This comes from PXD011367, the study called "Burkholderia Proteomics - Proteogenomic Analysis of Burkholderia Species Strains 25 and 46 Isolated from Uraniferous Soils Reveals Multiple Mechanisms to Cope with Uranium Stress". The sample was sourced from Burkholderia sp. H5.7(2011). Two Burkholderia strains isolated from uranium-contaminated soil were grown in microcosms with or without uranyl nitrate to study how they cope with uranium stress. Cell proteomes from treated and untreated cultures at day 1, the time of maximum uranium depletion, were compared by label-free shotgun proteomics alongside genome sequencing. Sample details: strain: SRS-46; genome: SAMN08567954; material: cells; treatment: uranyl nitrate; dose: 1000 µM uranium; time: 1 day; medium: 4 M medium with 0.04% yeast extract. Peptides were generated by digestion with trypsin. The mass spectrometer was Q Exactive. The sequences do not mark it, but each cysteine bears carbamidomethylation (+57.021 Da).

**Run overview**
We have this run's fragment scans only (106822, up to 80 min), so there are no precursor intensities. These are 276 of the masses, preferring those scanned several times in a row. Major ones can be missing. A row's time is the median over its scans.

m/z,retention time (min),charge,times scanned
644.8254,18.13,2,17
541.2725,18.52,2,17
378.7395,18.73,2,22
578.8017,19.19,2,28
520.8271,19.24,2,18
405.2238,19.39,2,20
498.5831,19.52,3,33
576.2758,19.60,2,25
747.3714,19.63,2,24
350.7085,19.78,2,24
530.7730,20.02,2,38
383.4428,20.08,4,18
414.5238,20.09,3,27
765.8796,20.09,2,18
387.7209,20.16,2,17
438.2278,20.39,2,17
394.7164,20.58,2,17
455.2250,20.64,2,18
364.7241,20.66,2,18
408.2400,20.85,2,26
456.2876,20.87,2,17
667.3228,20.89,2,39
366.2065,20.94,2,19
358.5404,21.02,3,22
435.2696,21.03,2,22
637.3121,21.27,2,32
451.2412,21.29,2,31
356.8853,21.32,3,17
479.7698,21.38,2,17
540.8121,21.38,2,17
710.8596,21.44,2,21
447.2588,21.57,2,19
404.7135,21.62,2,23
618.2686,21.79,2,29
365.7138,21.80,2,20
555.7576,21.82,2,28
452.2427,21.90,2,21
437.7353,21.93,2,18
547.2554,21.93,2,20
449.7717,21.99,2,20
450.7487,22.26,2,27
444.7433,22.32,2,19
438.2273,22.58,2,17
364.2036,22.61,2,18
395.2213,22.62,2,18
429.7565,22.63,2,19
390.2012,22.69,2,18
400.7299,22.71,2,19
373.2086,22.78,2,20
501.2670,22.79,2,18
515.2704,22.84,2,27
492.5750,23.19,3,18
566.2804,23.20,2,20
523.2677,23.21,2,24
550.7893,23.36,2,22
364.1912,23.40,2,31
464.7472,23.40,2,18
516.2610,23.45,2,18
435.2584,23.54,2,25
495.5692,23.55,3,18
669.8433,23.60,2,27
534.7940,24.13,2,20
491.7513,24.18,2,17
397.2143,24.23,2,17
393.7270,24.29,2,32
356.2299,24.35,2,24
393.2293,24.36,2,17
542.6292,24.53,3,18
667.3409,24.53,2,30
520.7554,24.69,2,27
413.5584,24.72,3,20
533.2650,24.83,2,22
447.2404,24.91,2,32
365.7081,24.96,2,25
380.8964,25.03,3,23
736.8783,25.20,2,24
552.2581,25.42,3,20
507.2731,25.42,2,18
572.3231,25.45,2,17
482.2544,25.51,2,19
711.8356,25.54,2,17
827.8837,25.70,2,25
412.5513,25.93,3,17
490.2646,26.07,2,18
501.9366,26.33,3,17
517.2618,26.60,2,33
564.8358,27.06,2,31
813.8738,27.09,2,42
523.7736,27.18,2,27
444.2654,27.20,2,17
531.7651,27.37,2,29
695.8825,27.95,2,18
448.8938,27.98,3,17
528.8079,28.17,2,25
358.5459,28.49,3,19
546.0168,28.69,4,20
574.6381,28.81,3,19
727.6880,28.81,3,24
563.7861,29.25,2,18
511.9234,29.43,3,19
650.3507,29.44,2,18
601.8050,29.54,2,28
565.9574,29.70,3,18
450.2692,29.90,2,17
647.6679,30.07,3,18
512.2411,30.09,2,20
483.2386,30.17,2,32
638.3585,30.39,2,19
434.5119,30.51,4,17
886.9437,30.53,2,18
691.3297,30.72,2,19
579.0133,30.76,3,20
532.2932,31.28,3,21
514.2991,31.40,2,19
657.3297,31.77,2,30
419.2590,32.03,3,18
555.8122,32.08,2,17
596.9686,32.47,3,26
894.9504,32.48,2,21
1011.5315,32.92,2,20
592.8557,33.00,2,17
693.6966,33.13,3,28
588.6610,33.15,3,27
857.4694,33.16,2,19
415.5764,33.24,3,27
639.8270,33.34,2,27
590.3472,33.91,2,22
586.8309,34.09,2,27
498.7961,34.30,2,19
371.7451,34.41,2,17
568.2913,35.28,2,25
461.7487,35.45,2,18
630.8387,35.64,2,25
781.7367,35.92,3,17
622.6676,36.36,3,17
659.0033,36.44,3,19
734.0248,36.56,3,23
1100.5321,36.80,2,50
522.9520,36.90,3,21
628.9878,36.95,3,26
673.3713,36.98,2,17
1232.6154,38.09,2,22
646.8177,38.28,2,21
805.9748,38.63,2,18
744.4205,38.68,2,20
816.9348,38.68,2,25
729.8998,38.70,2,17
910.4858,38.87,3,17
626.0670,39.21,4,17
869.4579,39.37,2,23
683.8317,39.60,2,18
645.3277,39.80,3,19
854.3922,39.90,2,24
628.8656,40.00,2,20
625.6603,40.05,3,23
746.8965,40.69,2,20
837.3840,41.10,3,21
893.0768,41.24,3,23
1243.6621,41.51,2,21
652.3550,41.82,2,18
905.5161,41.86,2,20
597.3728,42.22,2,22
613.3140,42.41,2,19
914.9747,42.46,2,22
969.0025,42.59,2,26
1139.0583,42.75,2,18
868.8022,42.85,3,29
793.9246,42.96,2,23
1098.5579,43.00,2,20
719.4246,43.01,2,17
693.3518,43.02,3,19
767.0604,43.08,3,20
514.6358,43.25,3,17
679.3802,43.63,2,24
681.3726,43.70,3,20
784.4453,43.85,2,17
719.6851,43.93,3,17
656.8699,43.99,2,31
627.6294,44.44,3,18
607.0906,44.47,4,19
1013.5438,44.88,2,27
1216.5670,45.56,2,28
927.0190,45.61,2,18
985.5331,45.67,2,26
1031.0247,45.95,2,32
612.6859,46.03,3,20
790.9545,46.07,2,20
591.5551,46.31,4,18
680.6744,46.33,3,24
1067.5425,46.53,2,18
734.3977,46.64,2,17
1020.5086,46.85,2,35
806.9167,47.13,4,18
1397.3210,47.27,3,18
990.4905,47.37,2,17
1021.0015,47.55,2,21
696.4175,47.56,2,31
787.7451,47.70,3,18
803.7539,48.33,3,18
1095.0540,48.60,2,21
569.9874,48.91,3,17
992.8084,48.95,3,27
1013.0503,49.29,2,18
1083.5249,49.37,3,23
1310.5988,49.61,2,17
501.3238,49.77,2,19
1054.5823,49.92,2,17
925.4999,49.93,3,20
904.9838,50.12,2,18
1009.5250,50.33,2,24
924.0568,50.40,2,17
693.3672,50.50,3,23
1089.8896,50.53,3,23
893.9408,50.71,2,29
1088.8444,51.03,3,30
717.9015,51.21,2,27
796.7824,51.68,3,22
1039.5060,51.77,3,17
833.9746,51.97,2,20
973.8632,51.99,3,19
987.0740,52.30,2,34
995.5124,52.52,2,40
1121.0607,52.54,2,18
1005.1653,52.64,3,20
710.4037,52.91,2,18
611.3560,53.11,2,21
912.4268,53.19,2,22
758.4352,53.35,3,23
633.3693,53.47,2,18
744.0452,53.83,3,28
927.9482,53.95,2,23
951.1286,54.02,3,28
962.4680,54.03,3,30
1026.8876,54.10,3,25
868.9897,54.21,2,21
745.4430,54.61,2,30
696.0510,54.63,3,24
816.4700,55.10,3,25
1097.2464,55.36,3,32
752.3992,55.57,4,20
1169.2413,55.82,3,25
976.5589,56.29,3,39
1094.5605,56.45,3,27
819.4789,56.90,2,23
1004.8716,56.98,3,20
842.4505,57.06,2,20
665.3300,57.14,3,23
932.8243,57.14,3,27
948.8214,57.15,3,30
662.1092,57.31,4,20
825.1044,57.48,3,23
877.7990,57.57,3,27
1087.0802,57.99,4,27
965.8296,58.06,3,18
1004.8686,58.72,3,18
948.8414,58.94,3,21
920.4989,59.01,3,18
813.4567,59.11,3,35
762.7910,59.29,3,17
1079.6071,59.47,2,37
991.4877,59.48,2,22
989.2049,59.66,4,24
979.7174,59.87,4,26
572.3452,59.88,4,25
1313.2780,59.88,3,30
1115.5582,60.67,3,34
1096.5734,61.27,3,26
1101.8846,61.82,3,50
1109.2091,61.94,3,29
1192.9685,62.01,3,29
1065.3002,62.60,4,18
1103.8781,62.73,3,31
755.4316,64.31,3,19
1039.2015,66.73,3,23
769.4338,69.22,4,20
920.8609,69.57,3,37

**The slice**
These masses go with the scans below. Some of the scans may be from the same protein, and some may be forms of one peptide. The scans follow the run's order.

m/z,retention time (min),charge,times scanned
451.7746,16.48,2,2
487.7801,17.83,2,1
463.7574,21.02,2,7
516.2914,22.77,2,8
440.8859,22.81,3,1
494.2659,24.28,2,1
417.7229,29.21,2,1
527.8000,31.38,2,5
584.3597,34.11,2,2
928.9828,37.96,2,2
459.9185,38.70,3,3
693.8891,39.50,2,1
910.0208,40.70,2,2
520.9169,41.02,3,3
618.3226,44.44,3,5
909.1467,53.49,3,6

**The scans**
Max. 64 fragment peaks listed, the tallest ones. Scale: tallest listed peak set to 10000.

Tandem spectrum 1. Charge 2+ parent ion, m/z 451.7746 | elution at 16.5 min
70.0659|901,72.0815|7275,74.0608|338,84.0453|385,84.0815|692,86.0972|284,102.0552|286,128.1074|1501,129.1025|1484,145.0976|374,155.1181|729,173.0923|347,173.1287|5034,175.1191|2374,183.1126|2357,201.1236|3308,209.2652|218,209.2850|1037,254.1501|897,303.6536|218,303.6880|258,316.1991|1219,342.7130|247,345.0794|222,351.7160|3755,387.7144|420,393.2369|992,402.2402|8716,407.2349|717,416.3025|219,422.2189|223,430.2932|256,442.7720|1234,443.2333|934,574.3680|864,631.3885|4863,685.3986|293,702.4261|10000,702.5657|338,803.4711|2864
Peak annotations: 175.1191 is y1 +R; 416.3025 is y3 +VK[+14.0157]; 574.3680 is y5 +GT; 631.3885 is y6 +G; 316.1991 is y6 2+; 702.4261 is y7 +A; 351.7160 is y7 2+; 803.4711 is y8 +T; 402.2402 is y8 2+; 201.1236 is b2 +VT; 685.3986 is y7-NH3; 342.7130 is y7-H2O 2+; 393.2369 is y8-H2O 2+; 183.1126 is b2-H2O; 254.1501 is b3-H2O; 173.1287 is a2; 442.7720 is precursor-H2O 2+; 145.0976 is TA-CO internal; 173.0923 is TA internal; 72.0815 is immonium V; 74.0608 is immonium T
Candidate peptides:
#1 VTAGGTVK[+14.0157]R (fairly confident)
Source protein: RNA-binding protein (WK67_09715, A0AAU8UFM3, Burkholderia ubonensis)

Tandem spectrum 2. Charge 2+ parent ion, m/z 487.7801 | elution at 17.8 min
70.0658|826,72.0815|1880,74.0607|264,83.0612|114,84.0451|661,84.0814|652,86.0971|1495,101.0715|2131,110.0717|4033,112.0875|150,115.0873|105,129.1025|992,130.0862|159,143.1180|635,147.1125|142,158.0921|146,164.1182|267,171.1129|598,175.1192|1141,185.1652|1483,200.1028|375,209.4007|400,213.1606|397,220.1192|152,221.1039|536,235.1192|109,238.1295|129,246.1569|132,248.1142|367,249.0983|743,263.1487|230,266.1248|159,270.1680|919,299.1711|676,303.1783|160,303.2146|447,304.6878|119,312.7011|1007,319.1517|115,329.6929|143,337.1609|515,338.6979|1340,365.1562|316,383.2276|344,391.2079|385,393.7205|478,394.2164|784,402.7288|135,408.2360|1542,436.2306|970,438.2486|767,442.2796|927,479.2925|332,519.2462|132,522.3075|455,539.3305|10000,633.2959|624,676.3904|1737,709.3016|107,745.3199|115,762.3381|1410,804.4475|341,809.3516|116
Peak annotations: 175.1192 is y1 +R; 246.1569 is y2 +A; 442.2796 is y4 +PV; 539.3305 is y5 +P; 270.1680 is y5 2+; 676.3904 is y6 +H; 338.6979 is y6 2+; 804.4475 is y7 +Q; 402.7288 is y7 2+; 438.2486 is y8 2+ +A; 171.1129 is b2 +VA; 299.1711 is b3 +Q; 436.2306 is b4 +H; 158.0921 is y1-NH3; 522.3075 is y5-NH3; 394.2164 is y7-NH3 2+; 143.1180 is a2; 408.2360 is a4; 200.1028 is AQ internal; 235.1192 is HP internal; 238.1295 is QH-CO internal; 266.1248 is QH internal; 337.1609 is AQH internal; 70.0658 is immonium P; 72.0815 is immonium V; 84.0451 is immonium Q-NH3; 101.0715 is immonium Q; 110.0717 is immonium H; 112.0875 is immonium R-NH3
Candidate peptides:
#1 VAQHPPVAR (confident)
Source protein: Glutathione S-transferase (WT26_27565, A0A1B4Q4H2, Burkholderia cepacia)

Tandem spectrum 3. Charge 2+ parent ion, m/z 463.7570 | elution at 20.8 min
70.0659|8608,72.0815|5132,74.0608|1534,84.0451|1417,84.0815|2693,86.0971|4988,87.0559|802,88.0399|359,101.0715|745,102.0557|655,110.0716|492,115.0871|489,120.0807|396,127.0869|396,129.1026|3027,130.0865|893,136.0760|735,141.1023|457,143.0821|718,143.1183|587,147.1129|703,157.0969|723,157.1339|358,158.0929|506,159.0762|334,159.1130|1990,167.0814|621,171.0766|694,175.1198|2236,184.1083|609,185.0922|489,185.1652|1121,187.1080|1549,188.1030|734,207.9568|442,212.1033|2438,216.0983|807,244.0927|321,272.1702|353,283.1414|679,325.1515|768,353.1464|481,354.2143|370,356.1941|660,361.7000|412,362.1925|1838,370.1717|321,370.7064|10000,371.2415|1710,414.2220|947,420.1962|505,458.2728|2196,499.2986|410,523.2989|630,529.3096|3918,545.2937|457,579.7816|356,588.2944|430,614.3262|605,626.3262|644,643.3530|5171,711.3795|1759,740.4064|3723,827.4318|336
Peak annotations: 175.1198 is y1 +R; 371.2415 is y3 +PV; 458.2728 is y4 +S; 529.3096 is y5 +A; 643.3530 is y6 +N; 740.4064 is y7 +P; 370.7064 is y7 2+; 827.4318 is y8 +S; 414.2220 is y8 2+; 187.1080 is b2 +VS; 158.0929 is y1-NH3; 354.2143 is y3-NH3; 626.3262 is y6-NH3; 361.7000 is y7-H2O 2+; 362.1925 is y7-NH3 2+; 159.1130 is a2; 157.0969 is SP-CO internal; 159.0762 is AS internal; 167.0814 is SP-H2O internal; 184.1083 is PN-CO internal; 185.0922 is SP internal; 212.1033 is PN internal; 283.1414 is PNA internal; 370.1717 is SPNA internal; 70.0659 is immonium P; 72.0815 is immonium V; 87.0559 is immonium N
Candidate peptides:
#1 VSPNASPVR (confident)
Source protein: RNA-binding protein (WK67_09715, A0AAU8UFM3, Burkholderia ubonensis)

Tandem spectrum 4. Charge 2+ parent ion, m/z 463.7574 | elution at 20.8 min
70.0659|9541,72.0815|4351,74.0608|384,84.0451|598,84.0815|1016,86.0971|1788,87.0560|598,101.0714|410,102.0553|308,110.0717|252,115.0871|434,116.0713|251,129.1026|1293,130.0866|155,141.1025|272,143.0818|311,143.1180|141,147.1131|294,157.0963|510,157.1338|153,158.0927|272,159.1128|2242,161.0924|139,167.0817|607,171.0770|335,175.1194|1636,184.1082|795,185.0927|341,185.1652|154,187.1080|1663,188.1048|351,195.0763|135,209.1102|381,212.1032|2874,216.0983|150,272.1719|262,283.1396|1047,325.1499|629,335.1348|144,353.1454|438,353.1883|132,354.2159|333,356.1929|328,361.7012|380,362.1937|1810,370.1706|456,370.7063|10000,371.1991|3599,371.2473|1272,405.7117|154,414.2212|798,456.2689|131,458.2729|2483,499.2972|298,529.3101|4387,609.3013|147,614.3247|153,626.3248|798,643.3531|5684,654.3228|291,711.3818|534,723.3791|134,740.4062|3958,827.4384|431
Same precursor as scan 3 and at about the same time. Shared peaks include that scan's y1, y4, y5, y6, y7, y7 2+, y8 and y8 2+.
Peak annotations: 175.1194 is y1 +R; 458.2729 is y4 +SPV; 529.3101 is y5 +A; 643.3531 is y6 +N; 740.4062 is y7 +P; 370.7063 is y7 2+; 827.4384 is y8 +S; 414.2212 is y8 2+; 187.1080 is b2 +VS; 158.0927 is y1-NH3; 354.2159 is y3-NH3; 626.3248 is y6-NH3; 723.3791 is y7-NH3; 361.7012 is y7-H2O 2+; 362.1937 is y7-NH3 2+; 405.7117 is y8-NH3 2+; 159.1128 is a2; 157.0963 is SP-CO internal; 167.0817 is SP-H2O internal; 184.1082 is PN-CO internal; 185.0927 is SP internal; 212.1032 is PN internal; 283.1396 is PNA internal; 370.1706 is SPNA internal; 70.0659 is immonium P; 72.0815 is immonium V; 87.0560 is immonium N
Candidate peptides:
#1 VSPNASPVR (confident)
Source protein: RNA-binding protein (WK67_09715, A0AAU8UFM3, Burkholderia ubonensis)

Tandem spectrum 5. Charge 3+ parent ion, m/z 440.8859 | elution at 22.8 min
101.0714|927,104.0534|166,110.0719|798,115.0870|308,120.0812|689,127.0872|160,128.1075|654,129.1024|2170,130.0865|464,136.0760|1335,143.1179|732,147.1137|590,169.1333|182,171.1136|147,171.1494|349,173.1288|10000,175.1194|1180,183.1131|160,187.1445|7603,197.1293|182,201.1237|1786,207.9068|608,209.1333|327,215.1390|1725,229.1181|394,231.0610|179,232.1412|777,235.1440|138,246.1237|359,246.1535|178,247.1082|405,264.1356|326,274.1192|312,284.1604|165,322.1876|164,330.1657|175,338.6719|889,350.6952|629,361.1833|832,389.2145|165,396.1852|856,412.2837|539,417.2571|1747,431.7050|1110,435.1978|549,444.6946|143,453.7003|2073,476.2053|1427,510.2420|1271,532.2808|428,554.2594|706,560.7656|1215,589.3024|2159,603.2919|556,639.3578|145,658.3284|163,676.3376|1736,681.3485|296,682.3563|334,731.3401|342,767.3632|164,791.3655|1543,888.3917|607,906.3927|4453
Peak annotations: 175.1194 is y1 +R; 232.1412 is y2 +G; 417.2571 is y4 +GK; 209.1333 is y4 2+; 532.2808 is y5 +D; 589.3024 is y6 +G; 676.3376 is y7 +S; 338.6719 is y7 2+; 791.3655 is y8 +D; 396.1852 is y8 2+; 906.3927 is y9 +D; 453.7003 is y9 2+; 510.2420 is y10 2+ +L; 560.7656 is y11 2+ +T; 201.1237 is b2 +SI; 658.3284 is y7-H2O; 444.6946 is y9-H2O 2+; 183.1131 is b2-H2O; 284.1604 is b3-H2O; 173.1288 is a2; 187.1445 is IT-CO internal; 197.1293 is IT-H2O internal; 215.1390 is IT internal; 229.1181 is LD internal; 231.0610 is DD internal; 330.1657 is TLD internal
Candidate peptides:
#1 SITLDDSGDGKGR (confident)
Source protein: Rhs element Vgr protein (WJ68_12405, A0A119ESF1, Burkholderia ubonensis)

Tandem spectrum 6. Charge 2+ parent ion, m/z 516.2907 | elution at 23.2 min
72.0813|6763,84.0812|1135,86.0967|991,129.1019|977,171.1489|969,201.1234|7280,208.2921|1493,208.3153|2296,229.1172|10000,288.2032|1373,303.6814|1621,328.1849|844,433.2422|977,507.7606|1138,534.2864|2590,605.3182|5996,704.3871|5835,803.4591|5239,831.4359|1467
Peak annotations: 288.2032 is y2 +IR; 704.3871 is y6; 803.4591 is y7 +V; 229.1172 is b2 +DL; 328.1849 is b3 +V; 201.1234 is a2; 72.0813 is immonium V; 86.0967 is immonium L/I
Candidate peptides:
#1 DLVLSSEIR (fairly confident)
Source protein: Type VI secretion protein (WJ68_05395, A0ABD4E5V9, Burkholderia ubonensis)

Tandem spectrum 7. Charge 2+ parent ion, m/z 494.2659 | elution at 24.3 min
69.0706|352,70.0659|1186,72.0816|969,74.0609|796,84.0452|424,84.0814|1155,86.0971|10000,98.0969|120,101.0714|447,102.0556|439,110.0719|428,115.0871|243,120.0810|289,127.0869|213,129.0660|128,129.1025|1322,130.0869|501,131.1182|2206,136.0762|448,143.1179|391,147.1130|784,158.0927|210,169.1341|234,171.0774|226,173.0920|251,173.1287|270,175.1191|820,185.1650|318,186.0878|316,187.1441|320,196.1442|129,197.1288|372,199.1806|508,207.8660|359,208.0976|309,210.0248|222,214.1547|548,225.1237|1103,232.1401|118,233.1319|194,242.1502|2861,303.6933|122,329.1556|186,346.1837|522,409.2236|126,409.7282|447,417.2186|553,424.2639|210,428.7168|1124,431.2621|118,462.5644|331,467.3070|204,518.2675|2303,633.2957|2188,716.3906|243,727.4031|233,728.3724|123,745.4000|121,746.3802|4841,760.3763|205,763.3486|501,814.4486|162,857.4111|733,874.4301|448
Peak annotations: 175.1191 is y1 +R; 346.1837 is y3 +GN; 417.2186 is y4 +A; 518.2675 is y5 +T; 633.2957 is y6 +D; 746.3802 is y7 +I; 874.4301 is y8 +Q; 242.1502 is b2 +IQ; 158.0927 is y1-NH3; 329.1556 is y3-NH3; 728.3724 is y7-H2O; 857.4111 is y8-NH3; 428.7168 is y8-H2O 2+; 225.1237 is b2-NH3; 214.1547 is a2; 129.0660 is AG internal; 173.0920 is TA internal; 74.0609 is immonium T; 84.0452 is immonium Q-NH3; 86.0971 is immonium L/I; 101.0714 is immonium Q
Candidate peptides:
#1 IQIDTAGNR (confident)
Source protein: Rhs element Vgr protein (WJ68_12405, A0A119ESF1, Burkholderia ubonensis)

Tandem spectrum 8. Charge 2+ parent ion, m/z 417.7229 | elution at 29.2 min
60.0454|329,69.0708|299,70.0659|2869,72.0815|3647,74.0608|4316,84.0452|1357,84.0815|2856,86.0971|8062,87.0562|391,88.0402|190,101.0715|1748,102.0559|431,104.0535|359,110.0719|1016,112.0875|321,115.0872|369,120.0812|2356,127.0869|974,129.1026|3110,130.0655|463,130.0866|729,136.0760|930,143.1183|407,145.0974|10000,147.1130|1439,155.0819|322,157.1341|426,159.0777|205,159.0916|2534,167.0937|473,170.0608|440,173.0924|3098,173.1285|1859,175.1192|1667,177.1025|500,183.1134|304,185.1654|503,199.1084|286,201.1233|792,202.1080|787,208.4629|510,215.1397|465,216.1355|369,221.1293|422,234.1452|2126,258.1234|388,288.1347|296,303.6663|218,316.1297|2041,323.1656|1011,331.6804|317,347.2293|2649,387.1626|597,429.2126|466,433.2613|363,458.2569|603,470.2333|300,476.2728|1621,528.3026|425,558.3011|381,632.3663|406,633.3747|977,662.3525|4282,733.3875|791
Peak annotations: 147.1130 is y1 +K; 234.1452 is y2 +S; 347.2293 is y3 +L; 476.2728 is y4 +E; 662.3525 is y5 +W; 331.6804 is y5 2+; 733.3875 is y6 +A; 173.0924 is b2 +TA; 129.1026 is y1-H2O; 130.0866 is y1-NH3; 216.1355 is y2-H2O; 458.2569 is y4-H2O; 323.1656 is y5-NH3 2+; 155.0819 is b2-H2O; 74.0608 is a1; 145.0974 is a2; 173.1285 is LS-CO internal; 183.1134 is LS-H2O internal; 201.1233 is LS internal; 258.1234 is AW internal; 288.1347 is WE-CO internal; 316.1297 is WE internal; 429.2126 is WEL internal; 60.0454 is immonium S; 84.0452 is immonium E-H2O; 84.0815 is immonium K-NH3; 86.0971 is immonium L/I; 102.0559 is immonium E; 159.0916 is immonium W
Candidate peptides:
#1 TAWELSK (confident)
Source protein: Proline iminopeptidase (pip, A0AAQ1YS70, Burkholderia cepacia)

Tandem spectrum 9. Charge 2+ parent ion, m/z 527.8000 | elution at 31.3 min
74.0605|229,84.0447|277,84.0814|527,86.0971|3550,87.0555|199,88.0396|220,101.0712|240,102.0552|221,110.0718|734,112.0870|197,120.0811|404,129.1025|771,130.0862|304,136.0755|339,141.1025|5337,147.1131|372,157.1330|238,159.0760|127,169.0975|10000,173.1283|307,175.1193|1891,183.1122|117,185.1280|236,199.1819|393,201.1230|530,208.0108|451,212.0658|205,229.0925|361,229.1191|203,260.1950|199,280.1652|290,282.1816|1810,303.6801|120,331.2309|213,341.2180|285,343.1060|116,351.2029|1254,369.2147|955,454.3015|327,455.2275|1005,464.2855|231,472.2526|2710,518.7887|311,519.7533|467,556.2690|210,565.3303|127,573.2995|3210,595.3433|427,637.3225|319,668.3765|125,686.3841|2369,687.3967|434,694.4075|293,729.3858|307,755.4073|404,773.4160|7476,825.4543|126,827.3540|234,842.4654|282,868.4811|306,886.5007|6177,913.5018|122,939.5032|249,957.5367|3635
Peak annotations: none
Candidate peptides: unidentified

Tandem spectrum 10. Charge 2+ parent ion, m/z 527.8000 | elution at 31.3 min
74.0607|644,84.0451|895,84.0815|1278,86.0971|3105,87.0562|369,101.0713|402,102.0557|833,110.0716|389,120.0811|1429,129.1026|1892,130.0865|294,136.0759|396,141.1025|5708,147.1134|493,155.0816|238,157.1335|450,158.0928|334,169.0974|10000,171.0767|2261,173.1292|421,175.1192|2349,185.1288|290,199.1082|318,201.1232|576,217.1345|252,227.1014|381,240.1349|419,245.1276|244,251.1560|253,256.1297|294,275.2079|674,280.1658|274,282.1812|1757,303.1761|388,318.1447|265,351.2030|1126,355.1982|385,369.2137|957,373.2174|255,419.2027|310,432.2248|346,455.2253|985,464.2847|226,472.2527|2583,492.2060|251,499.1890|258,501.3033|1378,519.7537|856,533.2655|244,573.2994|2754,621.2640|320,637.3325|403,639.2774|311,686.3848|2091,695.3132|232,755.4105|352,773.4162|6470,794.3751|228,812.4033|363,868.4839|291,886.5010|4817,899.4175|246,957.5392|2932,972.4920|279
Peak annotations: none
Candidate peptides: no reliable match

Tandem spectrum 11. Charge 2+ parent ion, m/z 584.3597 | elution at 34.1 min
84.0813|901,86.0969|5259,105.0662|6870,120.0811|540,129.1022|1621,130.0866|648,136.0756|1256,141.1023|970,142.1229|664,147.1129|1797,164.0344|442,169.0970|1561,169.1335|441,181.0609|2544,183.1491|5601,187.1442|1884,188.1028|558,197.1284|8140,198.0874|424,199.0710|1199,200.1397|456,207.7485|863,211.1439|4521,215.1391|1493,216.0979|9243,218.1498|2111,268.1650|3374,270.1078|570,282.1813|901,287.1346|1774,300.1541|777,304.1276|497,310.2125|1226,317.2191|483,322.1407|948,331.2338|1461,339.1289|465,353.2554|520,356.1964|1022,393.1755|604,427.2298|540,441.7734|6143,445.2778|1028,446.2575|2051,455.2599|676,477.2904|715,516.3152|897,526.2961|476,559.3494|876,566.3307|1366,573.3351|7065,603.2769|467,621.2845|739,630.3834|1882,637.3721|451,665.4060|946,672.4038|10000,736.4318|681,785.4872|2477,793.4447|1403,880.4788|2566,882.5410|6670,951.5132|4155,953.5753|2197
Peak annotations: 147.1129 is y1 +K; 218.1498 is y2 +A; 317.2191 is y3 +V; 445.2778 is y5 +GA; 516.3152 is y6 +A; 573.3351 is y7 +G; 672.4038 is y8 +V; 785.4872 is y9 +I; 882.5410 is y10 +P; 441.7734 is y10 2+; 953.5753 is y11 +A; 477.2904 is y11 2+; 215.1391 is b2 +LT; 129.1022 is y1-H2O; 130.0866 is y1-NH3; 200.1397 is y2-H2O; 197.1284 is b2-H2O; 268.1650 is b3-H2O; 187.1442 is a2; 141.1023 is AP-CO internal; 169.0970 is AP internal; 183.1491 is PI-CO internal; 211.1439 is PI internal; 282.1813 is API internal; 310.2125 is PIV internal; 84.0813 is immonium K-NH3; 86.0969 is immonium L/I
Candidate peptides:
#1 LTAPIVGAGAVAK (confident)
Source protein: Chorismate synthase (aroC, A0AB73G5B8, Burkholderia ubonensis)

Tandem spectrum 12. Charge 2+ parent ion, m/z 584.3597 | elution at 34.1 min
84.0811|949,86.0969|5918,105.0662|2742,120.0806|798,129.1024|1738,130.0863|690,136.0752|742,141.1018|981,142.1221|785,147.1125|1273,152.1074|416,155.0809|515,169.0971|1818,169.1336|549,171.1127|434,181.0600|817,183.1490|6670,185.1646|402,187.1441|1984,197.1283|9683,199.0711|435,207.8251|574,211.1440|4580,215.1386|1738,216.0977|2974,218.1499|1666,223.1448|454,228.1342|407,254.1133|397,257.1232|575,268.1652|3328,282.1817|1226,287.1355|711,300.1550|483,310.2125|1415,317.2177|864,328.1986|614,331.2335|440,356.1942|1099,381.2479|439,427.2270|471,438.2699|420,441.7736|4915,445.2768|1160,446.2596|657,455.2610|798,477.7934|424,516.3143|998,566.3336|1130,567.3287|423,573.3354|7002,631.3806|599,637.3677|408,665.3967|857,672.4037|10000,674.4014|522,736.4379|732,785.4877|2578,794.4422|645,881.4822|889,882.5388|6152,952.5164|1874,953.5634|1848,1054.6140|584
The same precursor as scan 11 and at about the same time. Recurring here: scan 11's y3, y5, y6, y7, y8, y9, y10 and y10 2+.
Peak annotations: 147.1125 is y1 +K; 218.1499 is y2 +A; 317.2177 is y3 +V; 445.2768 is y5 +GA; 516.3143 is y6 +A; 573.3354 is y7 +G; 672.4037 is y8 +V; 785.4877 is y9 +I; 882.5388 is y10 +P; 441.7736 is y10 2+; 215.1386 is b2 +LT; 129.1024 is y1-H2O; 130.0863 is y1-NH3; 197.1283 is b2-H2O; 268.1652 is b3-H2O; 187.1441 is a2; 141.1018 is AP-CO internal; 169.0971 is AP internal; 171.1127 is AV internal; 183.1490 is PI-CO internal; 211.1440 is PI internal; 228.1342 is VGA internal; 257.1232 is GAGA internal; 282.1817 is API internal; 310.2125 is PIV internal; 381.2479 is APIV internal; 438.2699 is PIVGA internal; 84.0811 is immonium K-NH3; 86.0969 is immonium L/I
Candidate peptides:
#1 LTAPIVGAGAVAK (confident)
Source protein: Chorismate synthase (aroC, A0AB73G5B8, Burkholderia ubonensis)

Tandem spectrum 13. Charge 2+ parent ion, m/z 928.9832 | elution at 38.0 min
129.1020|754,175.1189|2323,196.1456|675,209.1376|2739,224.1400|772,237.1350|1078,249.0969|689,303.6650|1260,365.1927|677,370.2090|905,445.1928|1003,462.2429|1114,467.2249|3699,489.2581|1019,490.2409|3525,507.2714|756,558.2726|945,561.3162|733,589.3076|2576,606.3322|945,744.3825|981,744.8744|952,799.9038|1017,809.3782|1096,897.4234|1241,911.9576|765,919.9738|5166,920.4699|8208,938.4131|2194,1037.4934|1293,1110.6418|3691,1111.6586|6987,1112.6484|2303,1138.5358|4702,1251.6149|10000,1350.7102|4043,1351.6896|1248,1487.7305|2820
Peak annotations: 175.1189 is y1 +R; 467.2249 is y3 +YE; 809.3782 is y6 +NID; 938.4131 is y7 +E; 1037.4934 is y8 +V; 1138.5358 is y9 +T; 1251.6149 is y10 +L; 1350.7102 is y11 +V; 1487.7305 is y12 +H; 744.3825 is y12 2+; 370.2090 is b3 +QLQ; 507.2714 is b4 +H; 606.3322 is b5 +V; 799.9038 is y13-NH3 2+; 224.1400 is b2-H2O; 489.2581 is b4-H2O; 490.2409 is b4-NH3; 589.3076 is b5-NH3; 919.9738 is precursor-H2O 2+; 920.4699 is precursor-NH3 2+; 209.1376 is HV-CO internal; 237.1350 is HV internal; 365.1927 is QHV internal
Candidate peptides:
#1 QLQHVLTVENIDYER (confident)
Source protein: Ribosome maturation factor RimP (rimP, A0A103WZJ7, Burkholderia ubonensis)

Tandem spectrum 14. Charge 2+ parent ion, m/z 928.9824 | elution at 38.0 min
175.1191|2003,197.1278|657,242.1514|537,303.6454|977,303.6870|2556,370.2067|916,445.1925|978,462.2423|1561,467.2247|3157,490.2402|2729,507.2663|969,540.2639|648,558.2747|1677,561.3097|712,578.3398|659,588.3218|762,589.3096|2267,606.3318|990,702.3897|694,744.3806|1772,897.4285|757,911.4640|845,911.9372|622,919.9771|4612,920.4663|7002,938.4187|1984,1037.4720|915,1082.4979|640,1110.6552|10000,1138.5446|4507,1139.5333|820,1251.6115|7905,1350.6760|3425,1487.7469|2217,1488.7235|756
Same precursor as scan 13 and at about the same time. Shared peaks include scan 13's y1, y3, y7, y8, y9, y10, y12 and y12 2+.
Peak annotations: 175.1191 is y1 +R; 467.2247 is y3 +YE; 938.4187 is y7; 1037.4720 is y8 +V; 1138.5446 is y9 +T; 1251.6115 is y10 +L; 1350.6760 is y11 +V; 1487.7469 is y12 +H; 744.3806 is y12 2+; 242.1514 is b2 +QL; 370.2067 is b3 +Q; 507.2663 is b4 +H; 606.3318 is b5 +V; 490.2402 is b4-NH3; 588.3218 is b5-H2O; 589.3096 is b5-NH3; 702.3897 is b6-NH3; 578.3398 is a5; 919.9771 is precursor-H2O 2+; 920.4663 is precursor-NH3 2+
Candidate peptides:
#1 QLQHVLTVENIDYER (confident)
Source protein: Ribosome maturation factor RimP (rimP, A0A103WZJ7, Burkholderia ubonensis)

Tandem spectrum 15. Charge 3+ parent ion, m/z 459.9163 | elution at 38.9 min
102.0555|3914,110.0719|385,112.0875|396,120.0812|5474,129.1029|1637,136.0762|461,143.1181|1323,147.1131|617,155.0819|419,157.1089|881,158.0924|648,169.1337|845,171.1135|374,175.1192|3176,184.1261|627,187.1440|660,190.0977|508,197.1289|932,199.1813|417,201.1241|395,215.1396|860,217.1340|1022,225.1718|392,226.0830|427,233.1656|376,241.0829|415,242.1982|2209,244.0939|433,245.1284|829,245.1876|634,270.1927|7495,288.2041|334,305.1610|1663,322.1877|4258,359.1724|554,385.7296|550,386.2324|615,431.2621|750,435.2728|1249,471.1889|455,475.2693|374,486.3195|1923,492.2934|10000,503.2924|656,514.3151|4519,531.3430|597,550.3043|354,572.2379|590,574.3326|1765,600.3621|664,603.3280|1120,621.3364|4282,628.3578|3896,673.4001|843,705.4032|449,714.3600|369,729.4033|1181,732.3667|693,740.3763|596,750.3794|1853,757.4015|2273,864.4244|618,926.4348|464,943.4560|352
Peak annotations: 175.1192 is y1 +R; 322.1877 is y2 +F; 435.2728 is y3 +I; 492.2934 is y4 +G; 621.3364 is y5 +E; 750.3794 is y6 +E; 864.4244 is y7 +N; 270.1927 is b2 +RI; 184.1261 is b3 2+ +P; 514.3151 is b4 +F; 628.3578 is b5 +N; 757.4015 is b6 +E; 943.4560 is b8 +EG; 157.1089 is y1-H2O; 158.0924 is y1-NH3; 305.1610 is y2-NH3; 475.2693 is y4-NH3; 603.3280 is y5-H2O; 732.3667 is y6-H2O; 740.3763 is b6-NH3; 926.4348 is b8-NH3; 242.1982 is a2; 486.3195 is a4; 600.3621 is a5; 729.4033 is a6; 143.1181 is GI-CO internal; 171.1135 is GI internal; 217.1340 is PF-CO internal; 226.0830 is NE-H2O internal; 244.0939 is NE internal; 245.1284 is PF internal; 359.1724 is PFN internal; 102.0555 is immonium E; 112.0875 is immonium R-NH3; 120.0812 is immonium F
Candidate peptides:
#1 RIPFNEEGIFR (confident)
Source protein: Glutathione S-transferase (WT26_27565, A0A1B4Q4H2, Burkholderia cepacia)

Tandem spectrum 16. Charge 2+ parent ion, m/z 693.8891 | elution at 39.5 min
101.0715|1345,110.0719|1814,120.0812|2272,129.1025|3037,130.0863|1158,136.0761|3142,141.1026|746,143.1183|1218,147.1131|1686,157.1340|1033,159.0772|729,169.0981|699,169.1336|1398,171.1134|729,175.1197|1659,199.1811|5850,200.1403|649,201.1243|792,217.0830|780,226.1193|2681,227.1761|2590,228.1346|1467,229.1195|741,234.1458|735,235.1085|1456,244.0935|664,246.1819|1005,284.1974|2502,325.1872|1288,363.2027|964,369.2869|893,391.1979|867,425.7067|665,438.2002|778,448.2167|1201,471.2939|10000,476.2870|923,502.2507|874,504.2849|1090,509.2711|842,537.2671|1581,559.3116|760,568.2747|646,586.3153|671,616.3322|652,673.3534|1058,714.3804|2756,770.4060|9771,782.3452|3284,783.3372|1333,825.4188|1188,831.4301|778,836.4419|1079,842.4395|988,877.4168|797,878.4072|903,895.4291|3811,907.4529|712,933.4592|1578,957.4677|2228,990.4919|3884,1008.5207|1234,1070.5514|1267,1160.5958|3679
Peak annotations: 147.1131 is y1 +K; 234.1458 is y2 +S; 559.3116 is y5 +PEV; 616.3322 is y6 +G; 673.3534 is y7 +G; 770.4060 is y8 +P; 990.4919 is y10 +GY; 1160.5958 is y12 +GL; 227.1761 is b2 +LI; 284.1974 is b3 +G; 129.1025 is y1-H2O; 130.0863 is y1-NH3; 199.1811 is a2; 228.1346 is GLG internal; 391.1979 is GLGY internal; 438.2002 is PGGPE internal; 537.2671 is PGGPEV internal; 136.0761 is immonium Y
Candidate peptides:
#1 LIGLGYPGGPEVSK (confident)
Source protein: tRNA N6-adenosine threonylcarbamoyltransferase (tsaD, A0AAQ0F8H8, Burkholderia cepacia)
Further peaks fit a co-eluting peptide: GNHASTVNLLLDQGADPQVK, charge 3, m/z 693.03; its peaks: 246.1819 is y2; 471.2939 is y4; 714.3804 is y7; 842.4395 is y8; 957.4677 is y9; 1070.5514 is y10

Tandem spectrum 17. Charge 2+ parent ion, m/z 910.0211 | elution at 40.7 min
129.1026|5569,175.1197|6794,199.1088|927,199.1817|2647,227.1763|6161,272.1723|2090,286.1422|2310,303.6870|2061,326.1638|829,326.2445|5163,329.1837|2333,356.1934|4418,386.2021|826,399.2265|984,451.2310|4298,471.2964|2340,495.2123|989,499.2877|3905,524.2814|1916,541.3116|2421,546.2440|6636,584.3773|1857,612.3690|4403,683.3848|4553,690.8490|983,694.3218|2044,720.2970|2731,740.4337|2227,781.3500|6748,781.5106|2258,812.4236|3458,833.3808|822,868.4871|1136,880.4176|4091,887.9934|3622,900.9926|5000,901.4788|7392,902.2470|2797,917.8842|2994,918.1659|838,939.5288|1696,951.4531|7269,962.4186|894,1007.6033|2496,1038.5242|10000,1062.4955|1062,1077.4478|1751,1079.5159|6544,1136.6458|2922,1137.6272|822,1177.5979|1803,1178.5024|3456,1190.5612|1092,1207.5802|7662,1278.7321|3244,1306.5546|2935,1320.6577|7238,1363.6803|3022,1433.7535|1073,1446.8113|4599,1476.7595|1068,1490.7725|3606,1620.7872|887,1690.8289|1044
Peak annotations: 175.1197 is y1 +R; 683.3848 is y7; 812.4236 is y8 +E; 1038.5242 is y10 +PE; 690.8490 is y12 2+ +WR; 227.1763 is b2 +LL; 326.2445 is b3 +V; 781.5106 is b6 +IWR; 1007.6033 is b8 +PE; 1136.6458 is b9 +E; 1177.5979 is y11-NH3; 1363.6803 is y12-NH3; 1476.7595 is y13-NH3; 199.1817 is a2
Candidate peptides:
#1 LLVIWRPEETAPAPAR (fairly confident)
Source protein: RNA-binding protein (WK67_09715, A0AAU8UFM3, Burkholderia ubonensis)

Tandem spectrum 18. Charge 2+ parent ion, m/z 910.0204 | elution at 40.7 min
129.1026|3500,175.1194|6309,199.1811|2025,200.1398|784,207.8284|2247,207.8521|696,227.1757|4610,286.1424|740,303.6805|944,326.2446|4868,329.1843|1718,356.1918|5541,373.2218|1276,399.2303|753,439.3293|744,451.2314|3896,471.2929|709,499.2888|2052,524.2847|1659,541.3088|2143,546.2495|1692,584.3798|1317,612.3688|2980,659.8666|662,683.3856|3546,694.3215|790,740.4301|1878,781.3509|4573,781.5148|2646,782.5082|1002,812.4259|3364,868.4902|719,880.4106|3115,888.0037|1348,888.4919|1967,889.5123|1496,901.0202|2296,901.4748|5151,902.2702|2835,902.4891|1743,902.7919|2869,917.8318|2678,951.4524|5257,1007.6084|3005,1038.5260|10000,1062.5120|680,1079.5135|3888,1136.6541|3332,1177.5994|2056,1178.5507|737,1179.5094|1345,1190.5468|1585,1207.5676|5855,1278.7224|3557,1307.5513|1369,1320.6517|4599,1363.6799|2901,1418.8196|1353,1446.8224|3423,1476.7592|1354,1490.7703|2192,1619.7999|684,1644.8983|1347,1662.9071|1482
Same precursor as scan 17 and at about the same time. Recurring here: scan 17's b3, b6, b8, b9, y1, y7, y8 and y10.
Peak annotations: 175.1194 is y1 +R; 683.3856 is y7; 812.4259 is y8 +E; 1038.5260 is y10 +PE; 227.1757 is b2 +LL; 326.2446 is b3 +V; 439.3293 is b4 +I; 781.5148 is b6 +WR; 1007.6084 is b8 +PE; 1136.6541 is b9 +E; 1177.5994 is y11-NH3; 1363.6799 is y12-NH3; 1476.7592 is y13-NH3; 199.1811 is a2; 901.0202 is precursor-H2O 2+
Candidate peptides:
#1 LLVIWRPEETAPAPAR (fairly confident)
Source protein: RNA-binding protein (WK67_09715, A0AAU8UFM3, Burkholderia ubonensis)

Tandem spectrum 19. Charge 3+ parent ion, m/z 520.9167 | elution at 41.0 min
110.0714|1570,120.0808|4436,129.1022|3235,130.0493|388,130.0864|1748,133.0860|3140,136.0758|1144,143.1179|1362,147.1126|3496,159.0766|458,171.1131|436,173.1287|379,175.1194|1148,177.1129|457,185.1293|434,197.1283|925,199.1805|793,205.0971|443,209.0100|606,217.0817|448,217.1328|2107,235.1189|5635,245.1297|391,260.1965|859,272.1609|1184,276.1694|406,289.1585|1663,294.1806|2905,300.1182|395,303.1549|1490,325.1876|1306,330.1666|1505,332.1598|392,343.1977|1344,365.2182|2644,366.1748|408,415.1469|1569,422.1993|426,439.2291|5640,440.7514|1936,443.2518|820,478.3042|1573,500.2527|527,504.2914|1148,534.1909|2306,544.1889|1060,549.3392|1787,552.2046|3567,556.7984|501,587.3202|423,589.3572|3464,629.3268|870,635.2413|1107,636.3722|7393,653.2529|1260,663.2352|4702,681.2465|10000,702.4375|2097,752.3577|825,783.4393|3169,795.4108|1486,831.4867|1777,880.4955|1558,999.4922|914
Peak annotations: 147.1126 is y1 +K; 294.1806 is y2 +F; 365.2182 is y3 +A; 478.3042 is y4 +L; 549.3392 is y5 +A; 636.3722 is y6 +S; 783.4393 is y7 +F; 880.4955 is y8 +P; 440.7514 is y8 2+; 235.1189 is b2 +HP; 552.2046 is b5 +SDD; 681.2465 is b6 +E; 129.1022 is y1-H2O; 130.0864 is y1-NH3; 276.1694 is y2-H2O; 534.1909 is b5-H2O; 663.2352 is b6-H2O; 653.2529 is a6; 159.0766 is SA internal; 185.1293 is AL internal; 217.1328 is PF-CO internal; 245.1297 is PF internal; 272.1609 is SAL internal; 300.1182 is PSD internal; 332.1598 is PFS internal; 343.1977 is SALA internal; 415.1469 is PSDD internal; 544.1889 is PSDDE internal; 587.3202 is PFSALA internal; 110.0714 is immonium H; 120.0808 is immonium F
Candidate peptides:
#1 HPSDDEPFSALAFK (confident)
Source protein: Elongation factor G (fusA, A0A103RCS0, Burkholderia ubonensis)

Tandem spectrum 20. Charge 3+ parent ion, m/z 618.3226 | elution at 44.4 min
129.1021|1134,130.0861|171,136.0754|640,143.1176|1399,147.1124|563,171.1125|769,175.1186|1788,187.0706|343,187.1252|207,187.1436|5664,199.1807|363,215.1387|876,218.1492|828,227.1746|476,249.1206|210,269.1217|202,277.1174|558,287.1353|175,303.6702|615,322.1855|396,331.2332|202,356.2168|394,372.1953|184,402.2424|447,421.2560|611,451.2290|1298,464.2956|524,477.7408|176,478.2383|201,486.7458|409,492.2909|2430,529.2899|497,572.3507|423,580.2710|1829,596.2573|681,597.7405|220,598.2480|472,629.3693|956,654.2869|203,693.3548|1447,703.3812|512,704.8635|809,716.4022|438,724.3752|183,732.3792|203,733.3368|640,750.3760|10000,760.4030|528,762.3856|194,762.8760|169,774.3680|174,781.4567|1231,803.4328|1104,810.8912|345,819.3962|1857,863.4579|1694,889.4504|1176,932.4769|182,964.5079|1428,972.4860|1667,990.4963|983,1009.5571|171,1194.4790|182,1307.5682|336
Peak annotations: 175.1186 is y1 +R; 451.2290 is y3 +FE; 580.2710 is y4 +E; 693.3548 is y5 +L; 750.3760 is y6 +G; 863.4579 is y7 +I; 964.5079 is y8 +T; 171.1125 is b2 +GI; 421.2560 is b4 +LH; 492.2909 is b5 +A; 703.3812 is b7 +PN; 760.4030 is b8 +G; 889.4504 is b9 +E; 990.4963 is b10 +T; 287.1353 is y2-NH3; 372.1953 is b8-NH3 2+; 972.4860 is b10-H2O; 486.7458 is b10-H2O 2+; 143.1176 is a2; 464.2956 is a5; 187.0706 is GE internal; 187.1436 is TI-CO internal; 199.1807 is IL-CO internal; 215.1387 is TI internal; 227.1746 is IL internal; 249.1206 is EF-CO internal; 269.1217 is PNG internal; 277.1174 is EF internal; 322.1855 is LHA internal
Candidate peptides:
#1 GILHAPNGETIGLEFER (confident)
Source protein: Ribosome maturation factor RimP (rimP, A0A103WZJ7, Burkholderia ubonensis)

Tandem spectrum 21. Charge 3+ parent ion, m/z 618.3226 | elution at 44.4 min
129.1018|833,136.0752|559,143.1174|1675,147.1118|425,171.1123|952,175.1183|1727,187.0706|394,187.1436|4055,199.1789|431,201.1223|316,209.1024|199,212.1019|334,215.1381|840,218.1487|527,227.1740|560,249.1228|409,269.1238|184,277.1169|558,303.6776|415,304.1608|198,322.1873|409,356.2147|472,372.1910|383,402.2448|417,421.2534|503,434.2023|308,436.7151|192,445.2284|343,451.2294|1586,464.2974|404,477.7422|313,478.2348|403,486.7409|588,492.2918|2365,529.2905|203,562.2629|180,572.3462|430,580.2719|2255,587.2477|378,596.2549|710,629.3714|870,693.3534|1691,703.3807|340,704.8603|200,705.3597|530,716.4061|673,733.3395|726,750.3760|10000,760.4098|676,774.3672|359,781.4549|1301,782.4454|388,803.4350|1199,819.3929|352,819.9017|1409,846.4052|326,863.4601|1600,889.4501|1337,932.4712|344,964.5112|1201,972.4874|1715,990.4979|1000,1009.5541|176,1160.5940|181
The same precursor as scan 20 and at about the same time. Shared peaks include scan 20's b10, y1, y3, y4, y5, y6, y7 and y8.
Peak annotations: 175.1183 is y1 +R; 304.1608 is y2 +E; 451.2294 is y3 +F; 580.2719 is y4 +E; 693.3534 is y5 +L; 750.3760 is y6 +G; 863.4601 is y7 +I; 964.5112 is y8 +T; 171.1123 is b2 +GI; 421.2534 is b4 +LH; 492.2918 is b5 +A; 703.3807 is b7 +PN; 760.4098 is b8 +G; 889.4501 is b9 +E; 445.2284 is b9 2+; 990.4979 is b10 +T; 1160.5940 is b12 +IG; 434.2023 is y3-NH3; 562.2629 is y4-H2O; 372.1910 is b8-NH3 2+; 436.7151 is b9-NH3 2+; 972.4874 is b10-H2O; 143.1174 is a2; 464.2974 is a5; 187.0706 is GE internal; 187.1436 is TI-CO internal; 199.1789 is IL-CO internal; 209.1024 is HA internal; 212.1019 is PN internal; 215.1381 is TI internal; 227.1740 is IL internal; 249.1228 is EF-CO internal; 269.1238 is PNG internal; 277.1169 is EF internal; 322.1873 is LHA internal
Candidate peptides:
#1 GILHAPNGETIGLEFER (confident)
Source protein: Ribosome maturation factor RimP (rimP, A0A103WZJ7, Burkholderia ubonensis)

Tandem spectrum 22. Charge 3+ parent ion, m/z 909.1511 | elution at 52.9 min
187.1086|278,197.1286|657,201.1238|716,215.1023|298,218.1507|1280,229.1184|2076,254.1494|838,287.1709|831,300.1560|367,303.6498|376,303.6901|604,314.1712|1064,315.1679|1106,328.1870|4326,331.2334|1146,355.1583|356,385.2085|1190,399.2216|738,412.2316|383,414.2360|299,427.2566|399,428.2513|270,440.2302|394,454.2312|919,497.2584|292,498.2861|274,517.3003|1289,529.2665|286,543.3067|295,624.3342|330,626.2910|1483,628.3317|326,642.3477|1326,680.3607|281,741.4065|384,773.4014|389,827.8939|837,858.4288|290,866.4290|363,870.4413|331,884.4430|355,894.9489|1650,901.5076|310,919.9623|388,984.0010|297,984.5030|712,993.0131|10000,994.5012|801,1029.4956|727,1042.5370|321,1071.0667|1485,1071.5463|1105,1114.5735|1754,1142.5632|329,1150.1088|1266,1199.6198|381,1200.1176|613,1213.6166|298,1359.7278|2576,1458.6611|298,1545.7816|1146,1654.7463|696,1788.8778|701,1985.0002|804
Peak annotations: 218.1507 is y2 +AK; 331.2334 is y3 +I; 517.3003 is y5 +AD; 901.5076 is y8 +RLD; 1359.7278 is y12; 680.3607 is y12 2+; 1545.7816 is y14 +GE; 773.4014 is y14 2+; 866.4290 is y15 2+ +W; 1788.8778 is y16 +G; 894.9489 is y16 2+; 1985.0002 is y18 +PV; 993.0131 is y18 2+; 1042.5370 is y19 2+ +V; 1071.0667 is y20 2+ +G; 1114.5735 is y21 2+ +S; 1150.1088 is y22 2+ +A; 1199.6198 is y23 2+ +V; 229.1184 is b2 +ID; 328.1870 is b3 +V; 427.2566 is b4 +V; 498.2861 is b5 +A; 642.3477 is b7 +SG; 741.4065 is b8 +V; 428.2513 is y4-H2O; 984.0010 is y18-H2O 2+; 984.5030 is y18-NH3 2+; 624.3342 is b7-H2O; 201.1238 is a2; 187.1086 is DV-CO internal; 197.1286 is VP internal; 215.1023 is DV internal; 254.1494 is GVP internal; 300.1560 is LDA internal; 314.1712 is DVV internal; 315.1679 is VASG internal; 385.2085 is DVVA internal; 440.2302 is PVGW internal; 626.2910 is PVGWGE internal; 1200.1176 is y23 2+ isotope
Candidate peptides:
#1 IDVVASGVPVGWGEPVFDRLDADIAK (confident)
Source protein: Chorismate synthase (aroC, A0AB73G5B8, Burkholderia ubonensis)

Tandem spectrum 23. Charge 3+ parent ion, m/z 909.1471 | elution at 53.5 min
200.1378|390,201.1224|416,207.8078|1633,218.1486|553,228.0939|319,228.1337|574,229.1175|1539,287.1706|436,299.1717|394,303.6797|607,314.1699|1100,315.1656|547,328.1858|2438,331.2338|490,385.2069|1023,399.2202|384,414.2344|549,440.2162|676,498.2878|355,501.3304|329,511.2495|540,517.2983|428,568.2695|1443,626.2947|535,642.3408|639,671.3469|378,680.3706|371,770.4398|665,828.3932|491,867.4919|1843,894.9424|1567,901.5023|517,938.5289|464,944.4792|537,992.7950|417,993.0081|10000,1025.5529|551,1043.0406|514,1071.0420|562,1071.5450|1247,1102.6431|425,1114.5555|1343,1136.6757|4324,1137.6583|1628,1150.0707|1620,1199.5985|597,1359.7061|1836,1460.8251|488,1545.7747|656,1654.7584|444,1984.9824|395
The same precursor as scan 22. Shared peaks include that scan's y12, y12 2+, y14, y16 2+, y18, y18 2+, y21 2+ and y23 2+.
Peak annotations: 218.1486 is y2 +AK; 331.2338 is y3 +I; 517.2983 is y5 +AD; 901.5023 is y8 +RLD; 1359.7061 is y12; 680.3706 is y12 2+; 1545.7747 is y14 +GE; 894.9424 is y16 2+ +GW; 944.4792 is y17 2+ +V; 1984.9824 is y18 +P; 993.0081 is y18 2+; 1071.0420 is y20 2+ +GV; 1114.5555 is y21 2+ +S; 1150.0707 is y22 2+ +A; 1199.5985 is y23 2+ +V; 229.1175 is b2 +ID; 328.1858 is b3 +V; 498.2878 is b5 +VA; 642.3408 is b7 +SG; 200.1378 is y2-H2O; 671.3469 is y12-H2O 2+; 201.1224 is a2; 314.1699 is DVV internal; 315.1656 is VASG internal; 385.2069 is DVVA internal; 1071.5450 is y20 2+ isotope
Candidate peptides:
#1 IDVVASGVPVGWGEPVFDRLDADIAK (confident)
Source protein: Chorismate synthase (aroC, A0AB73G5B8, Burkholderia ubonensis)

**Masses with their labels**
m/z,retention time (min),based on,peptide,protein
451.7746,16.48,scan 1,VTAGGTVK[+14.0157]R,RNA-binding protein (A0AAU8UFM3)
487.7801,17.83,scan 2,VAQHPPVAR,Glutathione S-transferase (A0A1B4Q4H2)
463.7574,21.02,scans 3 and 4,VSPNASPVR,RNA-binding protein (A0AAU8UFM3)
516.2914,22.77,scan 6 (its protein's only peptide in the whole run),DLVLSSEIR,Type VI secretion protein (A0ABD4E5V9) (rests on one peptide)
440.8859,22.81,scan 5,SITLDDSGDGKGR,Rhs element Vgr protein (A0A119ESF1)
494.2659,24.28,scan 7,IQIDTAGNR,Rhs element Vgr protein (A0A119ESF1)
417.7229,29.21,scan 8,TAWELSK,pip
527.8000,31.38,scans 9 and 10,unlabelled,-
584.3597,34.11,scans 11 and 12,LTAPIVGAGAVAK,aroC
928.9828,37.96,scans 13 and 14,QLQHVLTVENIDYER,rimP
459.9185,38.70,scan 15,RIPFNEEGIFR,Glutathione S-transferase (A0A1B4Q4H2)
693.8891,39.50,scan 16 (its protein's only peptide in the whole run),LIGLGYPGGPEVSK,tsaD (rests on one peptide)
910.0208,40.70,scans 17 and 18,LLVIWRPEETAPAPAR,RNA-binding protein (A0AAU8UFM3)
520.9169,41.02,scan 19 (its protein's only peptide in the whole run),HPSDDEPFSALAFK,fusA (rests on one peptide)
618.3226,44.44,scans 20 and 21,GILHAPNGETIGLEFER,rimP
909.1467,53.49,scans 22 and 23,IDVVASGVPVGWGEPVFDRLDADIAK,aroC

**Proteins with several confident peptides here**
- Scans 1, 3, 4, 17 and 18: 3 peptides of RNA-binding protein (WK67_09715, A0AAU8UFM3, Burkholderia ubonensis). These scans cover residues 84-99, 129-137 and 152-160 of its 175 residues.
- Scans 2 and 15: 2 peptides of Glutathione S-transferase (WT26_27565, A0A1B4Q4H2, Burkholderia cepacia). These scans cover residues 209-217 and 224-234 of its 241 residues.
- Scans 5 and 7: 2 peptides of Rhs element Vgr protein (WJ68_12405, A0A119ESF1, Burkholderia ubonensis). These scans cover residues 117-129 and 140-148 of its 208 residues.
- Scans 11, 12, 22 and 23: 2 peptides of Chorismate synthase (aroC, A0AB73G5B8, Burkholderia ubonensis). These scans cover residues 130-142 and 207-232 of its 366 residues.
- Scans 13, 14, 20 and 21: 2 peptides of Ribosome maturation factor RimP (rimP, A0A103WZJ7, Burkholderia ubonensis). These scans cover residues 50-64 and 106-122 of its 152 residues.